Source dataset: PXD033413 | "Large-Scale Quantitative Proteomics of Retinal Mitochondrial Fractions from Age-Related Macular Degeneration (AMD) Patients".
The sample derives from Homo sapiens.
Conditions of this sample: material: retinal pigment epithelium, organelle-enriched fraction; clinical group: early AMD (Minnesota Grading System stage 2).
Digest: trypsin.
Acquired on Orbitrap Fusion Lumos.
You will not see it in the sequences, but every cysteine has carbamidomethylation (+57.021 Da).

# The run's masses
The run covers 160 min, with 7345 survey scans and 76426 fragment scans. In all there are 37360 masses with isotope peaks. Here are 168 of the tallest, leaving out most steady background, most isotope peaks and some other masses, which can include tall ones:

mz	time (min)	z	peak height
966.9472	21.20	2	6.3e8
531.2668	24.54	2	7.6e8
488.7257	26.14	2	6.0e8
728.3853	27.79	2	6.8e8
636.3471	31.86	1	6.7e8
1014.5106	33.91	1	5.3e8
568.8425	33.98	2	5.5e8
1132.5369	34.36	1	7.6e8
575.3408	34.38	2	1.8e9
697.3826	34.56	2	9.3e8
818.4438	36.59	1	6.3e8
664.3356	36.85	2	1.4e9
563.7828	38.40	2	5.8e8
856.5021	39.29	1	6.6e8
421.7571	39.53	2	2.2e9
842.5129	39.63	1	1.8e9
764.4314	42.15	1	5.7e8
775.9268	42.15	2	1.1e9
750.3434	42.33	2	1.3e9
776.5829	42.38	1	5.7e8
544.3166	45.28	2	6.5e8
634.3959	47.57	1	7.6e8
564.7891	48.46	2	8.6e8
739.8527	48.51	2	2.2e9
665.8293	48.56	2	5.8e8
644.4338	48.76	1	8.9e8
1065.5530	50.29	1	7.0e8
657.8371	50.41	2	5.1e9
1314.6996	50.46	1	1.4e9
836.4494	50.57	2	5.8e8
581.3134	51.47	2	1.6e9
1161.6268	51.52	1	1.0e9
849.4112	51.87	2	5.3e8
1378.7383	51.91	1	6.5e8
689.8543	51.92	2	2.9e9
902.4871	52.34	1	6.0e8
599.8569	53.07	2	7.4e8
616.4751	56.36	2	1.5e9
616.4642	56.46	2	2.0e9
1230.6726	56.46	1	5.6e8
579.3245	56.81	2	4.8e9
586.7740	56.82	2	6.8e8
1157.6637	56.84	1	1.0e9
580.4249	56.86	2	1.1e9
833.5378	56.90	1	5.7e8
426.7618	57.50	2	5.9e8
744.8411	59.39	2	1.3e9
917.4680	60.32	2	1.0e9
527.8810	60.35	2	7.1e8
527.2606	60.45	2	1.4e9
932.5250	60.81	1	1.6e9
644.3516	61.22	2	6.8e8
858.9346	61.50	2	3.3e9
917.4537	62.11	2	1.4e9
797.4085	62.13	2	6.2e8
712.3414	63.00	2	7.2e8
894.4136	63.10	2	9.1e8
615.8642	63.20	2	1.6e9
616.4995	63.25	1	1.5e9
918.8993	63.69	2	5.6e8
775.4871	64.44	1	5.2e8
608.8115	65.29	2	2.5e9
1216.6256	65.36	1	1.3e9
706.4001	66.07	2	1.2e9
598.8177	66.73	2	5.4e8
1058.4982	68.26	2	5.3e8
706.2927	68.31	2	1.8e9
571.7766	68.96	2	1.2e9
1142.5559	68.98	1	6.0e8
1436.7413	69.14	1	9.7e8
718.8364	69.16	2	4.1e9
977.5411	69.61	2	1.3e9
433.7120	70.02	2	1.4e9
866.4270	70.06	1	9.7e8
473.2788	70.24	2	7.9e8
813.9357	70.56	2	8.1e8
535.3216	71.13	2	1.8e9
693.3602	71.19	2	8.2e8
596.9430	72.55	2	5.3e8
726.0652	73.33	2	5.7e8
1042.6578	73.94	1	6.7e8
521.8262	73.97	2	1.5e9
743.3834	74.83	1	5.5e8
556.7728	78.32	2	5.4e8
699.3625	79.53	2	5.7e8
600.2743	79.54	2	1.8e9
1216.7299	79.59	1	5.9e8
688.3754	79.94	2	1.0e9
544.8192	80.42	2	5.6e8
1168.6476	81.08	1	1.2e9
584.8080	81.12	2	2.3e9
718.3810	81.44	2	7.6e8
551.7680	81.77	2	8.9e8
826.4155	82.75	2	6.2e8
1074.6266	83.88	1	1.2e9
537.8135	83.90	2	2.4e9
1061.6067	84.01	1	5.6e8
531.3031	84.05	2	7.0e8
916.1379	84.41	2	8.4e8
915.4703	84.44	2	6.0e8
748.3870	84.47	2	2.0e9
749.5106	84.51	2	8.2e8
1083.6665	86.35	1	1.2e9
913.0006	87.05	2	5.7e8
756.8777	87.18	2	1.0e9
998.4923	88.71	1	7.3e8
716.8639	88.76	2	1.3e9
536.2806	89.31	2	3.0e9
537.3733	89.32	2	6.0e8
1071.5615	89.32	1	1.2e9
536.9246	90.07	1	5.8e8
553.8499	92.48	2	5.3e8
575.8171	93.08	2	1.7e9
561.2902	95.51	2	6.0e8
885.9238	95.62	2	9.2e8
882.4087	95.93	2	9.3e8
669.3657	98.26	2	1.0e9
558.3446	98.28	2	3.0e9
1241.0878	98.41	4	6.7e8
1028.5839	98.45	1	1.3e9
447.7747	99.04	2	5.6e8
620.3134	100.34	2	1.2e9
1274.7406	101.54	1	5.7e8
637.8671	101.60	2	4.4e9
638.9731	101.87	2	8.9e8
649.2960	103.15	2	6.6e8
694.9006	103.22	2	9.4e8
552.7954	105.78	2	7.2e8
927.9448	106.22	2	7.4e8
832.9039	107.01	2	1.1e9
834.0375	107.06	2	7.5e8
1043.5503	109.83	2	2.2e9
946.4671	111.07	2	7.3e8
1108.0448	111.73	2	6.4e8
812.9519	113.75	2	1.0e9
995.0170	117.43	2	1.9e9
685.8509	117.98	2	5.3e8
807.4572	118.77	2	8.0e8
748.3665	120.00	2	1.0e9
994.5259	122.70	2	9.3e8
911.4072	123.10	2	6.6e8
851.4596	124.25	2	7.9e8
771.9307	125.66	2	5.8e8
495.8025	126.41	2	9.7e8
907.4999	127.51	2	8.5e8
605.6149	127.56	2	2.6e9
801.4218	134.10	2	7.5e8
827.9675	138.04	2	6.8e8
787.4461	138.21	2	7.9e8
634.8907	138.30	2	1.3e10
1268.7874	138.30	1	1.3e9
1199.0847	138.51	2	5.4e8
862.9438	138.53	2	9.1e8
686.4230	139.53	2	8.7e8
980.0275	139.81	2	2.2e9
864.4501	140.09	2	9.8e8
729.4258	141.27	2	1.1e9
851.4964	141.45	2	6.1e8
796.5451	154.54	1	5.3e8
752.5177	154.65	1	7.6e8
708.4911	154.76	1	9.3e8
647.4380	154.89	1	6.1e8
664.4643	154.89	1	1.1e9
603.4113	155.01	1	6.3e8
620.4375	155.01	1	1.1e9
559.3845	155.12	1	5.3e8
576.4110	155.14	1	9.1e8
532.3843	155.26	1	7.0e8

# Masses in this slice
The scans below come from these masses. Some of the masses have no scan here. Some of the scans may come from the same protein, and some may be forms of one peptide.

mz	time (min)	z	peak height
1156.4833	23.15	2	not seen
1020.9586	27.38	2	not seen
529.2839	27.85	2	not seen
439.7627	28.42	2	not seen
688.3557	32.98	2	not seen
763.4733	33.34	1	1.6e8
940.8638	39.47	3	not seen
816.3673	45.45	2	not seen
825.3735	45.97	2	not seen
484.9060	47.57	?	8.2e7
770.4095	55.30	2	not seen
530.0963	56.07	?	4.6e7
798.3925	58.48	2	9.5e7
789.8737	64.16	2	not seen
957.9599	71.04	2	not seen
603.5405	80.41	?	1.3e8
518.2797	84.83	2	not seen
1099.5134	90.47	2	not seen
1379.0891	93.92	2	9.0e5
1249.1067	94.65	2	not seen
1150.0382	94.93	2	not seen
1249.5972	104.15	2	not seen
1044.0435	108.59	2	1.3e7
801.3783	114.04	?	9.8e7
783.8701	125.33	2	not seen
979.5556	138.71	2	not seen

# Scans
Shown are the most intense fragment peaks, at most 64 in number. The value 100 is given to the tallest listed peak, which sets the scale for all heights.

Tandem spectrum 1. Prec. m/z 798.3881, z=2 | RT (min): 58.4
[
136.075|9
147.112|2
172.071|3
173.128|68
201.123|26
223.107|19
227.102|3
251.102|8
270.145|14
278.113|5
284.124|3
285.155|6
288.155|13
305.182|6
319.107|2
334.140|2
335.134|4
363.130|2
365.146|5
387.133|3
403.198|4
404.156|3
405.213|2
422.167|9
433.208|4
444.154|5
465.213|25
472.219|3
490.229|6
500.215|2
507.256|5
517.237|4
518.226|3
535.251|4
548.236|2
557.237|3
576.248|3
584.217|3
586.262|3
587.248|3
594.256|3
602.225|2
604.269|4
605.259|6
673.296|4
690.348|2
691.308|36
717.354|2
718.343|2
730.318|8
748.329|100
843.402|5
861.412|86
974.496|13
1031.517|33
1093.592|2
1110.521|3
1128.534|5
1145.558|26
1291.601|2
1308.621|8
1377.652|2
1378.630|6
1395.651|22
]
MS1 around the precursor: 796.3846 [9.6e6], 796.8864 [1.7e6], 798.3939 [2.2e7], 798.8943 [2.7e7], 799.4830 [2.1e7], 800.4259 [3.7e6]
Identified fragments: 147.112 [y1 +K], 305.182 [y3 +GT], 465.213 [y4 +C], 594.256 [y5 +E], 691.308 [y6 +P], 748.329 [y7 +G], 861.412 [y8 +L], 974.496 [y9 +I], 1031.517 [y10 +G], 1145.558 [y11 +N], 1308.621 [y12 +Y], 1395.651 [y13 +S], 201.123 [b2 +TV], 288.155 [b3 +S], 1291.601 [b12], 576.248 [y5-H2O], 673.296 [y6-H2O], 730.318 [y7-H2O], 843.402 [y8-H2O], 507.256 [y10-H2O++], 1128.534 [y11-NH3], 1377.652 [y13-H2O], 1378.630 [y13-NH3], 270.145 [b3-H2O], 433.208 [b4-H2O], 548.236 [b5-NH3], 604.269 [b6-H2O], 605.259 [b6-NH3], 717.354 [b7-H2O], 718.343 [b7-NH3], 173.128 [a2], 172.071 [internal NG], 223.107 [internal SY-CO], 227.102 [internal PE], 251.102 [internal SY], 278.113 [internal YN], 284.124 [internal GPE], 285.155 [internal NGI], 319.107 [internal CGT], 335.134 [internal YNG], 365.146 [internal SYN], 387.133 [internal PEC], 422.167 [internal SYNG], 444.154 [internal GPEC], 136.075 [imm Y]
Rank 1: TVSYNGILGPECGTK (confidence 0.99)

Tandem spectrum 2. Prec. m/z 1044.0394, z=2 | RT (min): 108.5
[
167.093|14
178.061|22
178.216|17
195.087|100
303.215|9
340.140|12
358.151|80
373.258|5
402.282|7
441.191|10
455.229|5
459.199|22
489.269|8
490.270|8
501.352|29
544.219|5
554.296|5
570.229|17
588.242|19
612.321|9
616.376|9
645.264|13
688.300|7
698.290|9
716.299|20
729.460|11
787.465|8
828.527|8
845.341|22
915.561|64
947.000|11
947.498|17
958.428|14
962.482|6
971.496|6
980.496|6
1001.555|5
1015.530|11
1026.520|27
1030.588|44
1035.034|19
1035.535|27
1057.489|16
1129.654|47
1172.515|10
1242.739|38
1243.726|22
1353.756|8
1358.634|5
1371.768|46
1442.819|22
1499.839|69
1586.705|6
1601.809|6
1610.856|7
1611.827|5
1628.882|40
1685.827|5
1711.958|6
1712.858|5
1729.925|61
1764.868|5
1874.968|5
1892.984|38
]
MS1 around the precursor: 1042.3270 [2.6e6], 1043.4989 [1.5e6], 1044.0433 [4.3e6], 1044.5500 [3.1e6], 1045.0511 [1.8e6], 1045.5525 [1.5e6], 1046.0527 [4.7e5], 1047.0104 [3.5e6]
Identified fragments: 303.215 [y2 +RK], 402.282 [y3 +V], 501.352 [y4 +V], 616.376 [y5 +D], 729.460 [y6 +L], 828.527 [y7 +V], 915.561 [y8 +S], 1030.588 [y9 +D], 1129.654 [y10 +V], 1242.739 [y11 +L], 1371.768 [y12 +E], 1442.819 [y13 +A], 1499.839 [y14 +G], 1628.882 [y15 +E], 1729.925 [y16 +T], 1892.984 [y17 +Y], 947.000 [y17++], 1015.530 [y18++ +H], 195.087 [b2 +GH], 358.151 [b3 +Y], 459.199 [b4 +T], 588.242 [b5 +E], 645.264 [b6 +G], 716.299 [b7 +A], 845.341 [b8 +E], 958.428 [b9 +L], 1057.489 [b10 +V], 1172.515 [b11 +D], 1358.634 [b13 +SV], 1610.856 [y15-H2O], 1874.968 [y17-H2O], 340.140 [b3-H2O], 441.191 [b4-H2O], 570.229 [b5-H2O], 698.290 [b7-H2O], 962.482 [b18-NH3++], 167.093 [a2], 688.300 [a7], 1035.034 [p-H2O++], 1035.535 [p-NH3++], 947.498 [y17++ 13C]
Rank 1: GHYTEGAELVDSVLDVVRK (confidence 0.99)

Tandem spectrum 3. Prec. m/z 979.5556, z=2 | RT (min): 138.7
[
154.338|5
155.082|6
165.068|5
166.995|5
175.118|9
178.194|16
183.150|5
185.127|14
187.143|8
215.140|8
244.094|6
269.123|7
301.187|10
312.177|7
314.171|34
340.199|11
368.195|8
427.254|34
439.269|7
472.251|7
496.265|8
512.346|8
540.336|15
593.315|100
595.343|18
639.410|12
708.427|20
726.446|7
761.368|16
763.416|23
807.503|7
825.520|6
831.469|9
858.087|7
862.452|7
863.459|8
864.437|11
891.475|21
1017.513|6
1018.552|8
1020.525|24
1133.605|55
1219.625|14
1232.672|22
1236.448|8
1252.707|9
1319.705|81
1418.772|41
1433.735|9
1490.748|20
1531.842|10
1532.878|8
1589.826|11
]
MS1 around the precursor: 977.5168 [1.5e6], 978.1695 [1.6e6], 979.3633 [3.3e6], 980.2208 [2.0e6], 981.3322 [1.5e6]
Identified fragments: 175.118 [y1 +R], 312.177 [y2 +H], 496.265 [y4 +PS], 593.315 [y5 +P], 763.416 [y7 +GL], 891.475 [y8 +Q], 1020.525 [y9 +E], 1133.605 [y10 +L], 1232.672 [y11 +V], 1319.705 [y12 +S], 1418.772 [y13 +V], 1531.842 [y14 +L], 185.127 [b2 +LA], 314.171 [b3 +E], 427.254 [b4 +L], 540.336 [b5 +L], 639.410 [b6 +V], 726.446 [b7 +S], 825.520 [b8 +V], 1252.707 [b12], 708.427 [b7-H2O], 807.503 [b8-H2O], 512.346 [a5]
Rank 1: LAELLVSVLEQGLPPSHR (confidence 0.99)

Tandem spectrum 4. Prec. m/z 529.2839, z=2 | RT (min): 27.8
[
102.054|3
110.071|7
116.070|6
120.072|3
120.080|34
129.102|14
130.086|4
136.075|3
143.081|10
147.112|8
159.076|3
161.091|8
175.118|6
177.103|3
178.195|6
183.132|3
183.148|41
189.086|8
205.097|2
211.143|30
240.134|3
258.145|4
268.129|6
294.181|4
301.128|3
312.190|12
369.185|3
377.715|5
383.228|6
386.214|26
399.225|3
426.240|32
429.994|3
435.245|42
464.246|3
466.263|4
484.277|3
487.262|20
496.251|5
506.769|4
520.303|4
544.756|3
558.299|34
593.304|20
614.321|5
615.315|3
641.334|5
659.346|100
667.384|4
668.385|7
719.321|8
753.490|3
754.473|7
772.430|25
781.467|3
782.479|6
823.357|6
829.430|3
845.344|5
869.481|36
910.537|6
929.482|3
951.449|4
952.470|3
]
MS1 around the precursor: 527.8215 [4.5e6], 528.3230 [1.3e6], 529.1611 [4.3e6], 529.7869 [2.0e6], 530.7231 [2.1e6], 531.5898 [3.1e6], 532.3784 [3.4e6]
Identified fragments: 175.118 [y1 +R], 386.214 [y4 +PGG], 487.262 [y5 +T], 558.299 [y6 +A], 659.346 [y7 +T], 772.430 [y8 +L], 869.481 [y9 +P], 435.245 [y9++], 189.086 [b2 +ST], 399.225 [b4 +PL], 369.185 [y4-NH3], 641.334 [y7-H2O], 377.715 [y8-H2O++], 426.240 [y9-H2O++], 268.129 [b3-H2O], 161.091 [a2], 258.145 [a3], 183.148 [internal PL-CO], 211.143 [internal PL], 294.181 [internal TPL-H2O], 312.190 [internal TPL], 383.228 [internal PLTA], 484.277 [internal PLTAT]
Rank 1: STPLTATPGGR (confidence 0.99)
Likely interfering peptide: FGEYHKDDPSSFR, charge 3, m/z 528.91; its peaks: 205.097 [b2], 496.251 [y4], 593.304 [y5], 823.357 [y7], 951.449 [y8]

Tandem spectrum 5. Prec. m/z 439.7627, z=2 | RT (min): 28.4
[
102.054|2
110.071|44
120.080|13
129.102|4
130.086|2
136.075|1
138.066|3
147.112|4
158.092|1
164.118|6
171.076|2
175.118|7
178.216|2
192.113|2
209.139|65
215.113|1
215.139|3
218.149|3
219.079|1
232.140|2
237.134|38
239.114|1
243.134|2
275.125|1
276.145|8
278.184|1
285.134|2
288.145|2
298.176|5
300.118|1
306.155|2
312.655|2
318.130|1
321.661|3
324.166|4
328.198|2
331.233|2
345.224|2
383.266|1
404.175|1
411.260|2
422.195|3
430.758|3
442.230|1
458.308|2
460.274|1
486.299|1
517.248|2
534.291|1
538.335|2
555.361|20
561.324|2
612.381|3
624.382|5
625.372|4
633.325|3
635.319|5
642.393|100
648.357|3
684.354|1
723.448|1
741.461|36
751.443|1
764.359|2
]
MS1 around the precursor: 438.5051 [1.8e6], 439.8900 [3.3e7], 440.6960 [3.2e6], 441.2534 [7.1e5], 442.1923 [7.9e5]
Identified fragments: 175.118 [y1 +R], 232.140 [y2 +G], 345.224 [y3 +I], 458.308 [y4 +L], 555.361 [y5 +P], 278.184 [y5++], 642.393 [y6 +S], 741.461 [y7 +V], 237.134 [b2 +HV], 324.166 [b3 +S], 158.092 [y1-NH3], 215.113 [y2-NH3], 328.198 [y3-NH3], 538.335 [y5-NH3], 624.382 [y6-H2O], 625.372 [y6-NH3], 723.448 [y7-H2O], 306.155 [b3-H2O], 209.139 [a2], 430.758 [p-H2O++], 298.176 [internal SPL], 411.260 [internal SPLI], 110.071 [imm H]
Rank 1: HVSPLIGR (confidence 0.99)

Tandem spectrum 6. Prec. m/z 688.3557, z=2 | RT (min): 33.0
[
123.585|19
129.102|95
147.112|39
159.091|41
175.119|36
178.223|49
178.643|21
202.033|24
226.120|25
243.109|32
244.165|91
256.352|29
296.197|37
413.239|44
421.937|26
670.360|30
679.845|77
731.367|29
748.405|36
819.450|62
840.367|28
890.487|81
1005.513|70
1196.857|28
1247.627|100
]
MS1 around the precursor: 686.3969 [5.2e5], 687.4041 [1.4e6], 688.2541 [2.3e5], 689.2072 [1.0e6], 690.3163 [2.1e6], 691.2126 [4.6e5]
Identified fragments: 175.119 [y1 +R], 748.405 [y6], 819.450 [y7 +A], 890.487 [y8 +A], 1005.513 [y9 +D], 1247.627 [y11 +NQ], 226.120 [b2-NH3], 679.845 [p-NH3++], 243.109 [internal NQ]
Rank 1: KNQDAAQQFLGR (confidence 0.99)

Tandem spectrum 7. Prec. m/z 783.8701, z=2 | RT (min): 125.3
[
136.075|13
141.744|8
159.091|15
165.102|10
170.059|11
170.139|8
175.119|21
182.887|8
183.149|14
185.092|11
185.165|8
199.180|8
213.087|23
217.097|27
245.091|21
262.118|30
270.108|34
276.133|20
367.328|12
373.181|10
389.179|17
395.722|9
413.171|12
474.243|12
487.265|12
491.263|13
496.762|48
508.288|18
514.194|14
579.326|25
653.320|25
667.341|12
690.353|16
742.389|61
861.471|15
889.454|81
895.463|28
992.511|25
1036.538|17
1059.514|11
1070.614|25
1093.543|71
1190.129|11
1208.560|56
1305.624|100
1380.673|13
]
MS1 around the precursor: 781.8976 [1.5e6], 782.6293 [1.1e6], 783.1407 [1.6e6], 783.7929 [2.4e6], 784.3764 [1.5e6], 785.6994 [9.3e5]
Identified fragments: 175.119 [y1 +R], 508.288 [y4 +YVA], 579.326 [y5 +A], 742.389 [y6 +Y], 889.454 [y7 +F], 1036.538 [y8 +F], 1093.543 [y9 +G], 1208.560 [y10 +D], 1305.624 [y11 +P], 653.320 [y11++], 262.118 [b2 +FN], 491.263 [y4-NH3], 245.091 [b2-NH3], 514.194 [b5-NH3], 185.092 [internal PD-CO], 213.087 [internal PD], 270.108 [internal PDG], 136.075 [imm Y]
Rank 1: FNPDGFFYAYVAR (confidence 0.99)

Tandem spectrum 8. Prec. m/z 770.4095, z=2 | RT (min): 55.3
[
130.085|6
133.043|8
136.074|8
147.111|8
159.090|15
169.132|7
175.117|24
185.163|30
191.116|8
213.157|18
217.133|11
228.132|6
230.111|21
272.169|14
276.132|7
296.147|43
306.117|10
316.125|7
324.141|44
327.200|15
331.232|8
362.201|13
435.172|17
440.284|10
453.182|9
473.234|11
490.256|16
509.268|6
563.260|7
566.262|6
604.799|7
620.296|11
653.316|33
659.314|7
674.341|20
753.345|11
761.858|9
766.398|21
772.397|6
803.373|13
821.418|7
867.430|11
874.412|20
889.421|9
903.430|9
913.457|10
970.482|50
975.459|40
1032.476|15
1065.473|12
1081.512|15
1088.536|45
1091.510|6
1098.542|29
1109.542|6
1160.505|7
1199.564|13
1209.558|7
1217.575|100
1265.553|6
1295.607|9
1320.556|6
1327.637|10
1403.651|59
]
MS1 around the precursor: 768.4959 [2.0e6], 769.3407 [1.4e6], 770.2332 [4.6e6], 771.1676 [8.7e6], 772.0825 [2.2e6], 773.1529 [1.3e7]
Identified fragments: 147.111 [y1 +K], 362.201 [y4 +GSA], 490.256 [y5 +Q], 653.316 [y6 +Y], 766.398 [y7 +I], 913.457 [y8 +F], 970.482 [y9 +G], 1098.542 [y10 +Q], 1327.637 [y12 +TQ], 213.157 [b2 +VL], 130.085 [y1-NH3], 473.234 [y5-NH3], 1081.512 [y10-NH3], 604.799 [y11-H2O++], 185.163 [a2], 136.074 [imm Y]
Rank 1: VLTQQGFIYQGSAK (confidence 0.99)

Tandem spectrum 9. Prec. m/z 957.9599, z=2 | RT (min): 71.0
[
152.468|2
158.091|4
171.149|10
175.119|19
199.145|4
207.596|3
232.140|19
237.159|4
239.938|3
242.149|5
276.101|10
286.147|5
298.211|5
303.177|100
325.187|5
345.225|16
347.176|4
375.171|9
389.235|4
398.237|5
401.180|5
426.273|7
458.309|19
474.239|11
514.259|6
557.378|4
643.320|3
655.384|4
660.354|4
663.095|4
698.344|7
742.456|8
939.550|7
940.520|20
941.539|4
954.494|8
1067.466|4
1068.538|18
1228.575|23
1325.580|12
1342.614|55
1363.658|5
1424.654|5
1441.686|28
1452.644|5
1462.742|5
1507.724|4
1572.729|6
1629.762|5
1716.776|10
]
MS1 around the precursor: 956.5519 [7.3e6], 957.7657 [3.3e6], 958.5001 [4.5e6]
Identified fragments: 175.119 [y1 +R], 232.140 [y2 +G], 345.225 [y3 +L], 458.309 [y4 +L], 557.378 [y5 +V], 742.456 [y7 +QG], 954.494 [y9 +D(-18.01)D], 1068.538 [y10 +N], 1228.575 [y11 +C], 1342.614 [y12 +N], 1441.686 [y13 +V], 1572.729 [y14 +M], 1629.762 [y15 +G], 1716.776 [y16 +S], 199.145 [b2 +VV], 474.239 [b5 +SGM], 158.091 [y1-NH3], 1325.580 [y12-NH3], 1424.654 [y13-NH3], 325.187 [b4-H2O], 171.149 [a2], 276.101 [internal SGM], 375.171 [internal VSGM], 398.237 [internal QGVL]
Rank 1: VVSGMVNCND(-18.01)DQGVLLGR (confidence 0.45); or VVSGMVNCNDD(-18.01)QGVLLGR (confidence 0.45)

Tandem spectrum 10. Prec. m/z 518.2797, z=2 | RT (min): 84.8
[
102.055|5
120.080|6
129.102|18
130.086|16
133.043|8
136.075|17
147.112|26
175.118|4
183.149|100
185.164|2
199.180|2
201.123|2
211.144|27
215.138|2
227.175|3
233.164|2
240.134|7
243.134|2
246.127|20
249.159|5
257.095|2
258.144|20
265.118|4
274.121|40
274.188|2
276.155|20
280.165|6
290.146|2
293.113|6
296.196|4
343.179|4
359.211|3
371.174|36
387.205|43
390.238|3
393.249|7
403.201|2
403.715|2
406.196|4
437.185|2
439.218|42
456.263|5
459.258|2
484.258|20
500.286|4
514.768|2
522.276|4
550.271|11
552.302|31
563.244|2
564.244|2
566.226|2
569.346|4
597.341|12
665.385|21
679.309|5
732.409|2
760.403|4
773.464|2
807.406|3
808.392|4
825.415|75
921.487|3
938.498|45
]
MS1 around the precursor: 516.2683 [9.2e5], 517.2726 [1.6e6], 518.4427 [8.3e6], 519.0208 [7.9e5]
Identified fragments: 147.112 [y1 +K], 276.155 [y2 +E], 439.218 [y3 +Y], 552.302 [y4 +L], 665.385 [y5 +I], 825.415 [y6 +C], 938.498 [y7 +L], 211.144 [b2 +PL], 371.174 [b3 +C], 484.258 [b4 +I], 597.341 [b5 +L], 760.403 [b6 +Y], 129.102 [y1-H2O], 130.086 [y1-NH3], 258.144 [y2-H2O], 807.406 [y6-H2O], 808.392 [y6-NH3], 183.149 [a2], 343.179 [a3], 456.263 [a4], 569.346 [a5], 732.409 [a6], 199.180 [internal IL-CO], 227.175 [internal IL], 246.127 [internal LC-CO], 265.118 [internal YE-CO], 274.121 [internal LC], 293.113 [internal YE], 387.205 [internal LCI], 390.238 [internal ILY], 406.196 [internal LYE], 500.286 [internal LCIL], 550.271 [internal CILY], 102.055 [imm E], 133.043 [imm C(cam)], 136.075 [imm Y]
Rank 1: PLCILYEK (confidence 0.99)

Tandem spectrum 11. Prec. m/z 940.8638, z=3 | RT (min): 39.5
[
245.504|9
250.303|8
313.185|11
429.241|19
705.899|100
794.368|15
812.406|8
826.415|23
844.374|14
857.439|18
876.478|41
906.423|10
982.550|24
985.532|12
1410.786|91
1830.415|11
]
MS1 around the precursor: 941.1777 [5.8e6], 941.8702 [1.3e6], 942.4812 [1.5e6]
Identified fragments: 1410.786 [b12], 705.899 [b12++]
Rank 1: QRLRQLENGTTLGQSPLGQIQLTIR (confidence 0.60)

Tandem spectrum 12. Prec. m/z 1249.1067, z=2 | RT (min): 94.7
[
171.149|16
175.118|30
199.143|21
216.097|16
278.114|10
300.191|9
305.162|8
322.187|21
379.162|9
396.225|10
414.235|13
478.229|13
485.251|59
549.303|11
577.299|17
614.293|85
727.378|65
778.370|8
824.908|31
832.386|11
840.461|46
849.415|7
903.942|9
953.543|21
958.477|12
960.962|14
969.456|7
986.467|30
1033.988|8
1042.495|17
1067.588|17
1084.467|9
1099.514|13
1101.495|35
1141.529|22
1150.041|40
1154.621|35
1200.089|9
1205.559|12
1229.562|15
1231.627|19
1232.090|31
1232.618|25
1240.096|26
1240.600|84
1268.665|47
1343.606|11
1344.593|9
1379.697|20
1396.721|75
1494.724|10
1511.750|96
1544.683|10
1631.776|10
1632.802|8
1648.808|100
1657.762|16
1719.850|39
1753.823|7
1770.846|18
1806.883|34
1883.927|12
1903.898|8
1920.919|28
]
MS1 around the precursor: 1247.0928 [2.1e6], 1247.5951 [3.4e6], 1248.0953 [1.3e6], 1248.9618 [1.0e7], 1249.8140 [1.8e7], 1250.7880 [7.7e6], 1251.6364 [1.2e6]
Identified fragments: 175.118 [y1 +R], 322.187 [y2 +F], 485.251 [y3 +Y], 614.293 [y4 +E], 727.378 [y5 +I], 840.461 [y6 +L], 953.543 [y7 +L], 1067.588 [y8 +N], 1154.621 [y9 +S], 1268.665 [y10 +N], 1396.721 [y11 +Q], 1511.750 [y12 +D], 1648.808 [y13 +H], 824.908 [y13++], 1719.850 [y14 +A], 1806.883 [y15 +S], 903.942 [y15++], 1920.919 [y16 +N], 960.962 [y16++], 1042.495 [y17++ +Y], 1099.514 [y18++ +N], 1150.041 [y19++ +T], 199.143 [b2 +VV], 300.191 [b3 +T], 414.235 [b4 +N], 577.299 [b5 +Y], 778.370 [b7 +NS], 849.415 [b8 +A], 986.467 [b9 +H], 1101.495 [b10 +D], 1229.562 [b11 +Q], 1343.606 [b12 +N], 1544.683 [b14 +SN], 1657.762 [b15 +L], 1770.846 [b16 +L], 1883.927 [b17 +I], 305.162 [y2-NH3], 1379.697 [y11-NH3], 1494.724 [y12-NH3], 1631.776 [y13-NH3], 1903.898 [y16-NH3], 1033.988 [y17-NH3++], 1141.529 [y19-NH3++], 396.225 [b4-H2O], 832.386 [b8-NH3], 1084.467 [b10-NH3], 1753.823 [b16-NH3], 171.149 [a2], 549.303 [a5], 958.477 [a9], 1240.096 [p-H2O++], 1240.600 [p-NH3++], 216.097 [internal TN], 278.114 [internal NY], 379.162 [internal TNY], 478.229 [internal VTNY]
Rank 1: VVTNYNSAHDQNSNLLIEYFR (confidence 0.99)

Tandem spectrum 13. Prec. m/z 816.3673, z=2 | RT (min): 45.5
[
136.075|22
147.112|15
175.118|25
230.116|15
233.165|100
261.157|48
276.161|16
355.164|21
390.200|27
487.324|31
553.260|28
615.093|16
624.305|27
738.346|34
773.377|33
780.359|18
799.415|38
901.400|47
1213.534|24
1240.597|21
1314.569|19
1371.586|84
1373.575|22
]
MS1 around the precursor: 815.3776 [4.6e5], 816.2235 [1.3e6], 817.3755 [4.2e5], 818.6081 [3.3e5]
Identified fragments: 147.112 [y1 +K], 276.161 [y2 +E], 390.200 [y3 +N], 553.260 [y4 +Y], 624.305 [y5 +A], 738.346 [y6 +N], 901.400 [y7 +Y], 1213.534 [y10 +D(-18.01)SQ], 1314.569 [y11 +T], 1371.586 [y12 +G], 261.157 [b2 +IF], 233.165 [a2], 136.075 [imm Y]
Rank 1: IFGTD(-18.01)SQYNAYNEK (confidence 0.65); or IFGTDS(-18.01)QYNAYNEK (confidence 0.20)

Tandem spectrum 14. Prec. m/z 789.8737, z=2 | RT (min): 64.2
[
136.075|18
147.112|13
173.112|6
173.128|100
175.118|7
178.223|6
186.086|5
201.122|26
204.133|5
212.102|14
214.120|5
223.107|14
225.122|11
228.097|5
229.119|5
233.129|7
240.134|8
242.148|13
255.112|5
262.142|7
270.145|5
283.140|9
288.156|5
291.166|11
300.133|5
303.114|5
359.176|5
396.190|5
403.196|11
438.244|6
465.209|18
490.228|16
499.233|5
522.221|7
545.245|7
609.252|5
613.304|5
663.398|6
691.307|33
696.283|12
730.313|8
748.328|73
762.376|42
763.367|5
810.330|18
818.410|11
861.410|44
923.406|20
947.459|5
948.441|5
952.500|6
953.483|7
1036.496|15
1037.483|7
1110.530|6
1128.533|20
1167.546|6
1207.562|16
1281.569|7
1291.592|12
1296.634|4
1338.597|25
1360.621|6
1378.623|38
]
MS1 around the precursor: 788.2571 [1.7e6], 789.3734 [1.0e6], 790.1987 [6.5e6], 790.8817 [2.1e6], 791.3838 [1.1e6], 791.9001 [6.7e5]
Compared with scan 1, this peptide measures about 17.03 Da lighter. Shared peaks include that scan's b2, b3, y1, y4, y6, y7 and y8. Shifted by that mass: that scan's y11 to 1128.533, y12 to 1291.592, y13 to 1378.623.
Identified fragments: 147.112 [y1 +K], 465.209 [y4 +CGT], 691.307 [y6 +PE], 748.328 [y7 +G], 861.410 [y8 +L], 1128.533 [y11 +N(-17.03)GI], 1291.592 [y12 +Y], 1378.623 [y13 +S], 201.122 [b2 +TV], 288.156 [b3 +S], 730.313 [y7-H2O], 1110.530 [y11-H2O], 1360.621 [y13-H2O], 270.145 [b3-H2O], 173.128 [a2], 136.075 [imm Y]
Rank 1: TVSYN(-17.03)GILGPECGTK (confidence 0.70)

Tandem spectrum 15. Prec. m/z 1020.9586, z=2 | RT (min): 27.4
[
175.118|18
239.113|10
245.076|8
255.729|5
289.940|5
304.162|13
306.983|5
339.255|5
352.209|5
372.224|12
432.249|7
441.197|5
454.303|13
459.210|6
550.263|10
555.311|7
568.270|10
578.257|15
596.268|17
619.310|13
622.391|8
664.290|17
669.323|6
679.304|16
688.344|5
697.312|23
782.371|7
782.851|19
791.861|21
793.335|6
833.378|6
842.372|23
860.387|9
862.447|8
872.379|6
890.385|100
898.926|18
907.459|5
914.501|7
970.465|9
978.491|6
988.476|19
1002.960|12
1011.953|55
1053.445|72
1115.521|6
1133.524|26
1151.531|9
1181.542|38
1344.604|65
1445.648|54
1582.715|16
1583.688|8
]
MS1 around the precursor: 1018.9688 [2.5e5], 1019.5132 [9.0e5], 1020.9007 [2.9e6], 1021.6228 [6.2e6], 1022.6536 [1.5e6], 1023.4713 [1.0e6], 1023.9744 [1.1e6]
Identified fragments: 175.118 [y1 +R], 304.162 [y2 +E], 664.290 [y6], 793.335 [y7 +E], 890.385 [y8 +P], 1053.445 [y9 +Y], 1181.542 [y10 +K], 1344.604 [y11 +Y], 1445.648 [y12 +T], 1582.715 [y13 +H], 791.861 [y13++], 842.372 [y14++ +T], 898.926 [y15++ +I], 245.076 [b2 +ED], 459.210 [b4 +IT], 596.268 [b5 +H], 697.312 [b6 +T], 860.387 [b7 +Y], 988.476 [b8 +K], 1151.531 [b9 +Y], 872.379 [y8-H2O], 782.851 [y13-H2O++], 833.378 [y14-H2O++], 441.197 [b4-H2O], 578.257 [b5-H2O], 679.304 [b6-H2O], 970.465 [b8-H2O], 1133.524 [b9-H2O], 568.270 [a5], 669.323 [a6], 1011.953 [p-H2O++], 239.113 [internal TH]
Rank 1: EDITHTYKYPEGSSEER (confidence 0.99)

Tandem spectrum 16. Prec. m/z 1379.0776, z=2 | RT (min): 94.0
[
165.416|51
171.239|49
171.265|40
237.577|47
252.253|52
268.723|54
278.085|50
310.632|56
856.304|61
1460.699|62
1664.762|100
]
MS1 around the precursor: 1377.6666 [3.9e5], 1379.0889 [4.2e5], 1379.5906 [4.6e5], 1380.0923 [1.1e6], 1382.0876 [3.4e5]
Identified fragments: 1460.699 [y16], 1664.762 [y18 +GF]
Rank 1: EAESCDCLQGFQLTHSLGGGTGSGMGT (confidence 0.60)

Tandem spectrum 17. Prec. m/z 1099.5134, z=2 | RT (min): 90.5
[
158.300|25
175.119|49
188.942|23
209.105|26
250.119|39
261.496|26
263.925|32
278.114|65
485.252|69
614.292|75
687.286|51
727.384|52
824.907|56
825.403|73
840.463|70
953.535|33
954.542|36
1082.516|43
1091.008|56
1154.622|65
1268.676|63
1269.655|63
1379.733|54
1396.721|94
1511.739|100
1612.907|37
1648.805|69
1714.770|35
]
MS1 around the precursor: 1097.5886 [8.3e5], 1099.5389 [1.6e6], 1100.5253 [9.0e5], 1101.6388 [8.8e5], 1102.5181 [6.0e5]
Relative to scan 12, the neutral mass is about 299.19 Da lighter. Recurring here: that scan's y6, y7, y9, y10, y11, y12, y13 and y13++. Moved by the same mass: scan 12's b5 to 278.114 (b2 here), b9 to 687.286 (b6 here).
Identified fragments: 175.119 [y1 +R], 485.252 [y3 +YF], 614.292 [y4 +E], 727.384 [y5 +I], 840.463 [y6 +L], 953.535 [y7 +L], 1154.622 [y9 +SN], 1268.676 [y10 +N], 1396.721 [y11 +Q], 1511.739 [y12 +D], 1648.805 [y13 +H], 824.907 [y13++], 278.114 [b2 +NY], 687.286 [b6], 250.119 [a2], 1091.008 [p-NH3++], 209.105 [internal AH], 825.403 [y13++ 13C], 954.542 [y7 13C]
Rank 1: NYNSAHDQNSNLLIEYFR (confidence 0.99)

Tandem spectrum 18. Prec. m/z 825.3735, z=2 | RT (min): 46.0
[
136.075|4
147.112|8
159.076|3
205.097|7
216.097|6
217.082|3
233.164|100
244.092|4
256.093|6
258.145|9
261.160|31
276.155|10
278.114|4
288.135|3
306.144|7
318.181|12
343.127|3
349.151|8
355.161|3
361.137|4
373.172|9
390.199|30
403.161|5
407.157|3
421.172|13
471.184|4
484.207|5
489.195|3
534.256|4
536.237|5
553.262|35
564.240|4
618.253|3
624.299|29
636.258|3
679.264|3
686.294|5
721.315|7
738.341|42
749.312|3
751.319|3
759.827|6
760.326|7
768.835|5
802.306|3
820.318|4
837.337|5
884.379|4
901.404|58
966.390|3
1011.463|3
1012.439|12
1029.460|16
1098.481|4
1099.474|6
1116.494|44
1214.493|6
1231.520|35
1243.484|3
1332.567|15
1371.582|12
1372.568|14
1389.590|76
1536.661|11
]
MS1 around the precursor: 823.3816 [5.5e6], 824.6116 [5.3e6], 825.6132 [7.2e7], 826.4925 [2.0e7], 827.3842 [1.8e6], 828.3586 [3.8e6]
Identified fragments: 147.112 [y1 +K], 276.155 [y2 +E], 390.199 [y3 +N], 553.262 [y4 +Y], 624.299 [y5 +A], 738.341 [y6 +N], 901.404 [y7 +Y], 1029.460 [y8 +Q], 1116.494 [y9 +S], 1231.520 [y10 +D], 1332.567 [y11 +T], 1389.590 [y12 +G], 1536.661 [y13 +F], 768.835 [y13++], 261.160 [b2 +IF], 318.181 [b3 +G], 534.256 [b5 +TD], 258.145 [y2-H2O], 373.172 [y3-NH3], 536.237 [y4-NH3], 721.315 [y6-NH3], 884.379 [y7-NH3], 1012.439 [y8-NH3], 1098.481 [y9-H2O], 1099.474 [y9-NH3], 1214.493 [y10-NH3], 1371.582 [y12-H2O], 1372.568 [y12-NH3], 686.294 [y12-H2O++], 759.827 [y13-H2O++], 760.326 [y13-NH3++], 233.164 [a2], 159.076 [internal GT], 205.097 [internal FG], 216.097 [internal SQ], 217.082 [internal TD], 244.092 [internal NE], 278.114 [internal YN], 288.135 [internal FGT-H2O], 306.144 [internal FGT], 349.151 [internal YNA], 361.137 [internal GTDS], 407.157 [internal YNE], 421.172 [internal FGTD], 136.075 [imm Y]
Rank 1: IFGTDSQYNAYNEK (confidence 0.99)

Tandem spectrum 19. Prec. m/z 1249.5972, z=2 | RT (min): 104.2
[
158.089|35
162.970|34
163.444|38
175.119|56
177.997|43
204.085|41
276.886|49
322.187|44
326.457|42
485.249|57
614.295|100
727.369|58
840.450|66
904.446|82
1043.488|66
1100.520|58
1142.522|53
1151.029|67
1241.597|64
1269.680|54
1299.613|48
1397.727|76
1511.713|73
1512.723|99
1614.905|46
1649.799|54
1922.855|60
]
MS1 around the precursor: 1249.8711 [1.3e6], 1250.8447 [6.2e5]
Identified fragments: 175.119 [y1 +R], 322.187 [y2 +F], 485.249 [y3 +Y], 614.295 [y4 +E], 727.369 [y5 +I], 840.450 [y6 +L], 1397.727 [y11], 1512.723 [y12 +D], 1649.799 [y13 +H], 904.446 [y15++ +SA]
Rank 1: VVTNYNSAHDQ(+0.98)NSNLLIEYFR (confidence 0.40); or VVTNYNSAHDQN(+0.98)SNLLIEYFR (confidence 0.35); or VVTNYNSAHDQNSN(+0.98)LLIEYFR (confidence 0.25)

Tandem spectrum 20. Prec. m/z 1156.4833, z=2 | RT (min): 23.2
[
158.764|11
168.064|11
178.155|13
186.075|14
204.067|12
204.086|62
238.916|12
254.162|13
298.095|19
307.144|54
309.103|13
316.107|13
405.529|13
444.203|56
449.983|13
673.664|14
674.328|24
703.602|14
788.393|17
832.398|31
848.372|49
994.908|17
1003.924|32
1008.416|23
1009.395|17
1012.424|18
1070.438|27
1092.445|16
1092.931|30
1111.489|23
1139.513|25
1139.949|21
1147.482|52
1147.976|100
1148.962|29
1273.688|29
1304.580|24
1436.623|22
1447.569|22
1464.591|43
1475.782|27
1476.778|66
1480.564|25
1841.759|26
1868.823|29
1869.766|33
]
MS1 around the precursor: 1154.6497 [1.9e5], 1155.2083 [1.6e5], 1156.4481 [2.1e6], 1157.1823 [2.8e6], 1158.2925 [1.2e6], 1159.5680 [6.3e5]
Identified fragments: 307.144 [y2 +CK], 444.203 [y3 +H], 848.372 [y7], 1008.416 [y8 +C], 1480.564 [y12], 254.162 [b2 +RP], 674.328 [b5 +YQE], 832.398 [b7 +GT], 1304.580 [b11], 1464.591 [b12 +C], 1447.569 [b12-NH3], 994.908 [b17-NH3++], 1147.482 [p-H2O++], 1147.976 [p-NH3++], 298.095 [internal HC]
Rank 1: RPYQEGTPCSQCPSGYHCK (confidence 0.90)

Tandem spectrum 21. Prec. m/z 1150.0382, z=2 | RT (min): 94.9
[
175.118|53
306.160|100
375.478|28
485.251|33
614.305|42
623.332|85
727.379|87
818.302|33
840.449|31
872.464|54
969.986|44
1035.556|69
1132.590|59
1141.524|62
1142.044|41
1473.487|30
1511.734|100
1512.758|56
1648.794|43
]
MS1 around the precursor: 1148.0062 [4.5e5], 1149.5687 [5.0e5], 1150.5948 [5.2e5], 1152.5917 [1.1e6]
Against scan 17, the neutral mass is about 101.05 Da heavier. Shared peaks include that scan's y1, y3, y4, y5, y6, y12 and y13.
Identified fragments: 175.118 [y1 +R], 485.251 [y3 +YF], 614.305 [y4 +E], 727.379 [y5 +I], 840.449 [y6 +L], 1511.734 [y12], 1648.794 [y13 +H], 1141.524 [p-NH3++]
Rank 1: TNYNSAHDQNSNLLIEYFR (confidence 0.90)

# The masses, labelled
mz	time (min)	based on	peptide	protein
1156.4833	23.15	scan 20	RPYQEGTPCSQCPSGYHCK	PI16
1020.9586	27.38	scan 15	EDITHTYKYPEGSSEER	TGM2
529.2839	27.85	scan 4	STPLTATPGGR	VTI1B
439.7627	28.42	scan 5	HVSPLIGR	SFXN1
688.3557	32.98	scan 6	KNQDAAQQFLGR	SPTBN2
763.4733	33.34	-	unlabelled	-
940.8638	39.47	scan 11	QRLRQLENGTTLGQSPLGQIQLTIR (uncertain)	ESYT2, if the peptide is right
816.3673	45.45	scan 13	IFGTD(-18.01)SQYNAYNEK (site uncertain)	MSMO1
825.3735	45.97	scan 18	IFGTDSQYNAYNEK	MSMO1
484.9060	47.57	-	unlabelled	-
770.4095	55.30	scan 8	VLTQQGFIYQGSAK	TGM2
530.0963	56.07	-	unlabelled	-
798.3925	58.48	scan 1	TVSYNGILGPECGTK	TGM2
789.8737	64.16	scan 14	TVSYN(-17.03)GILGPECGTK (uncertain)	TGM2, if the peptide is right
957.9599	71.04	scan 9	VVSGMVNCND(-18.01)DQGVLLGR (site uncertain)	TGM2
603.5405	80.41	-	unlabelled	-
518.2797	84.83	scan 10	PLCILYEK	TGM2
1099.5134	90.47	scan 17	NYNSAHDQNSNLLIEYFR	TGM2
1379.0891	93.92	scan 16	EAESCDCLQGFQLTHSLGGGTGSGMGT (uncertain)	TUBB4B (or a close relative), if the peptide is right
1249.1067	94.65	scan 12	VVTNYNSAHDQNSNLLIEYFR	TGM2
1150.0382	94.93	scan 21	TNYNSAHDQNSNLLIEYFR	TGM2
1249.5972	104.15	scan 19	VVTNYNSAHDQ(+0.98)NSNLLIEYFR (site uncertain)	TGM2
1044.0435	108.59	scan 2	GHYTEGAELVDSVLDVVRK	TUBB4B (or a close relative)
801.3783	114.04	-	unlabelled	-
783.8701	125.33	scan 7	FNPDGFFYAYVAR	MON1B
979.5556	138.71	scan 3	LAELLVSVLEQGLPPSHR	RIC8A

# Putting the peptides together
- Scans 1, 8, 9, 10, 12, 15, 17, 19 and 21: 8 peptides of Protein-glutamine gamma-glutamyltransferase 2 (TGM2, P21980). These scans cover residues 160-173, 223-240, 297-317, 437-453, 513-527 and 543-550 of its 687 residues. Scan 14 may belong here too.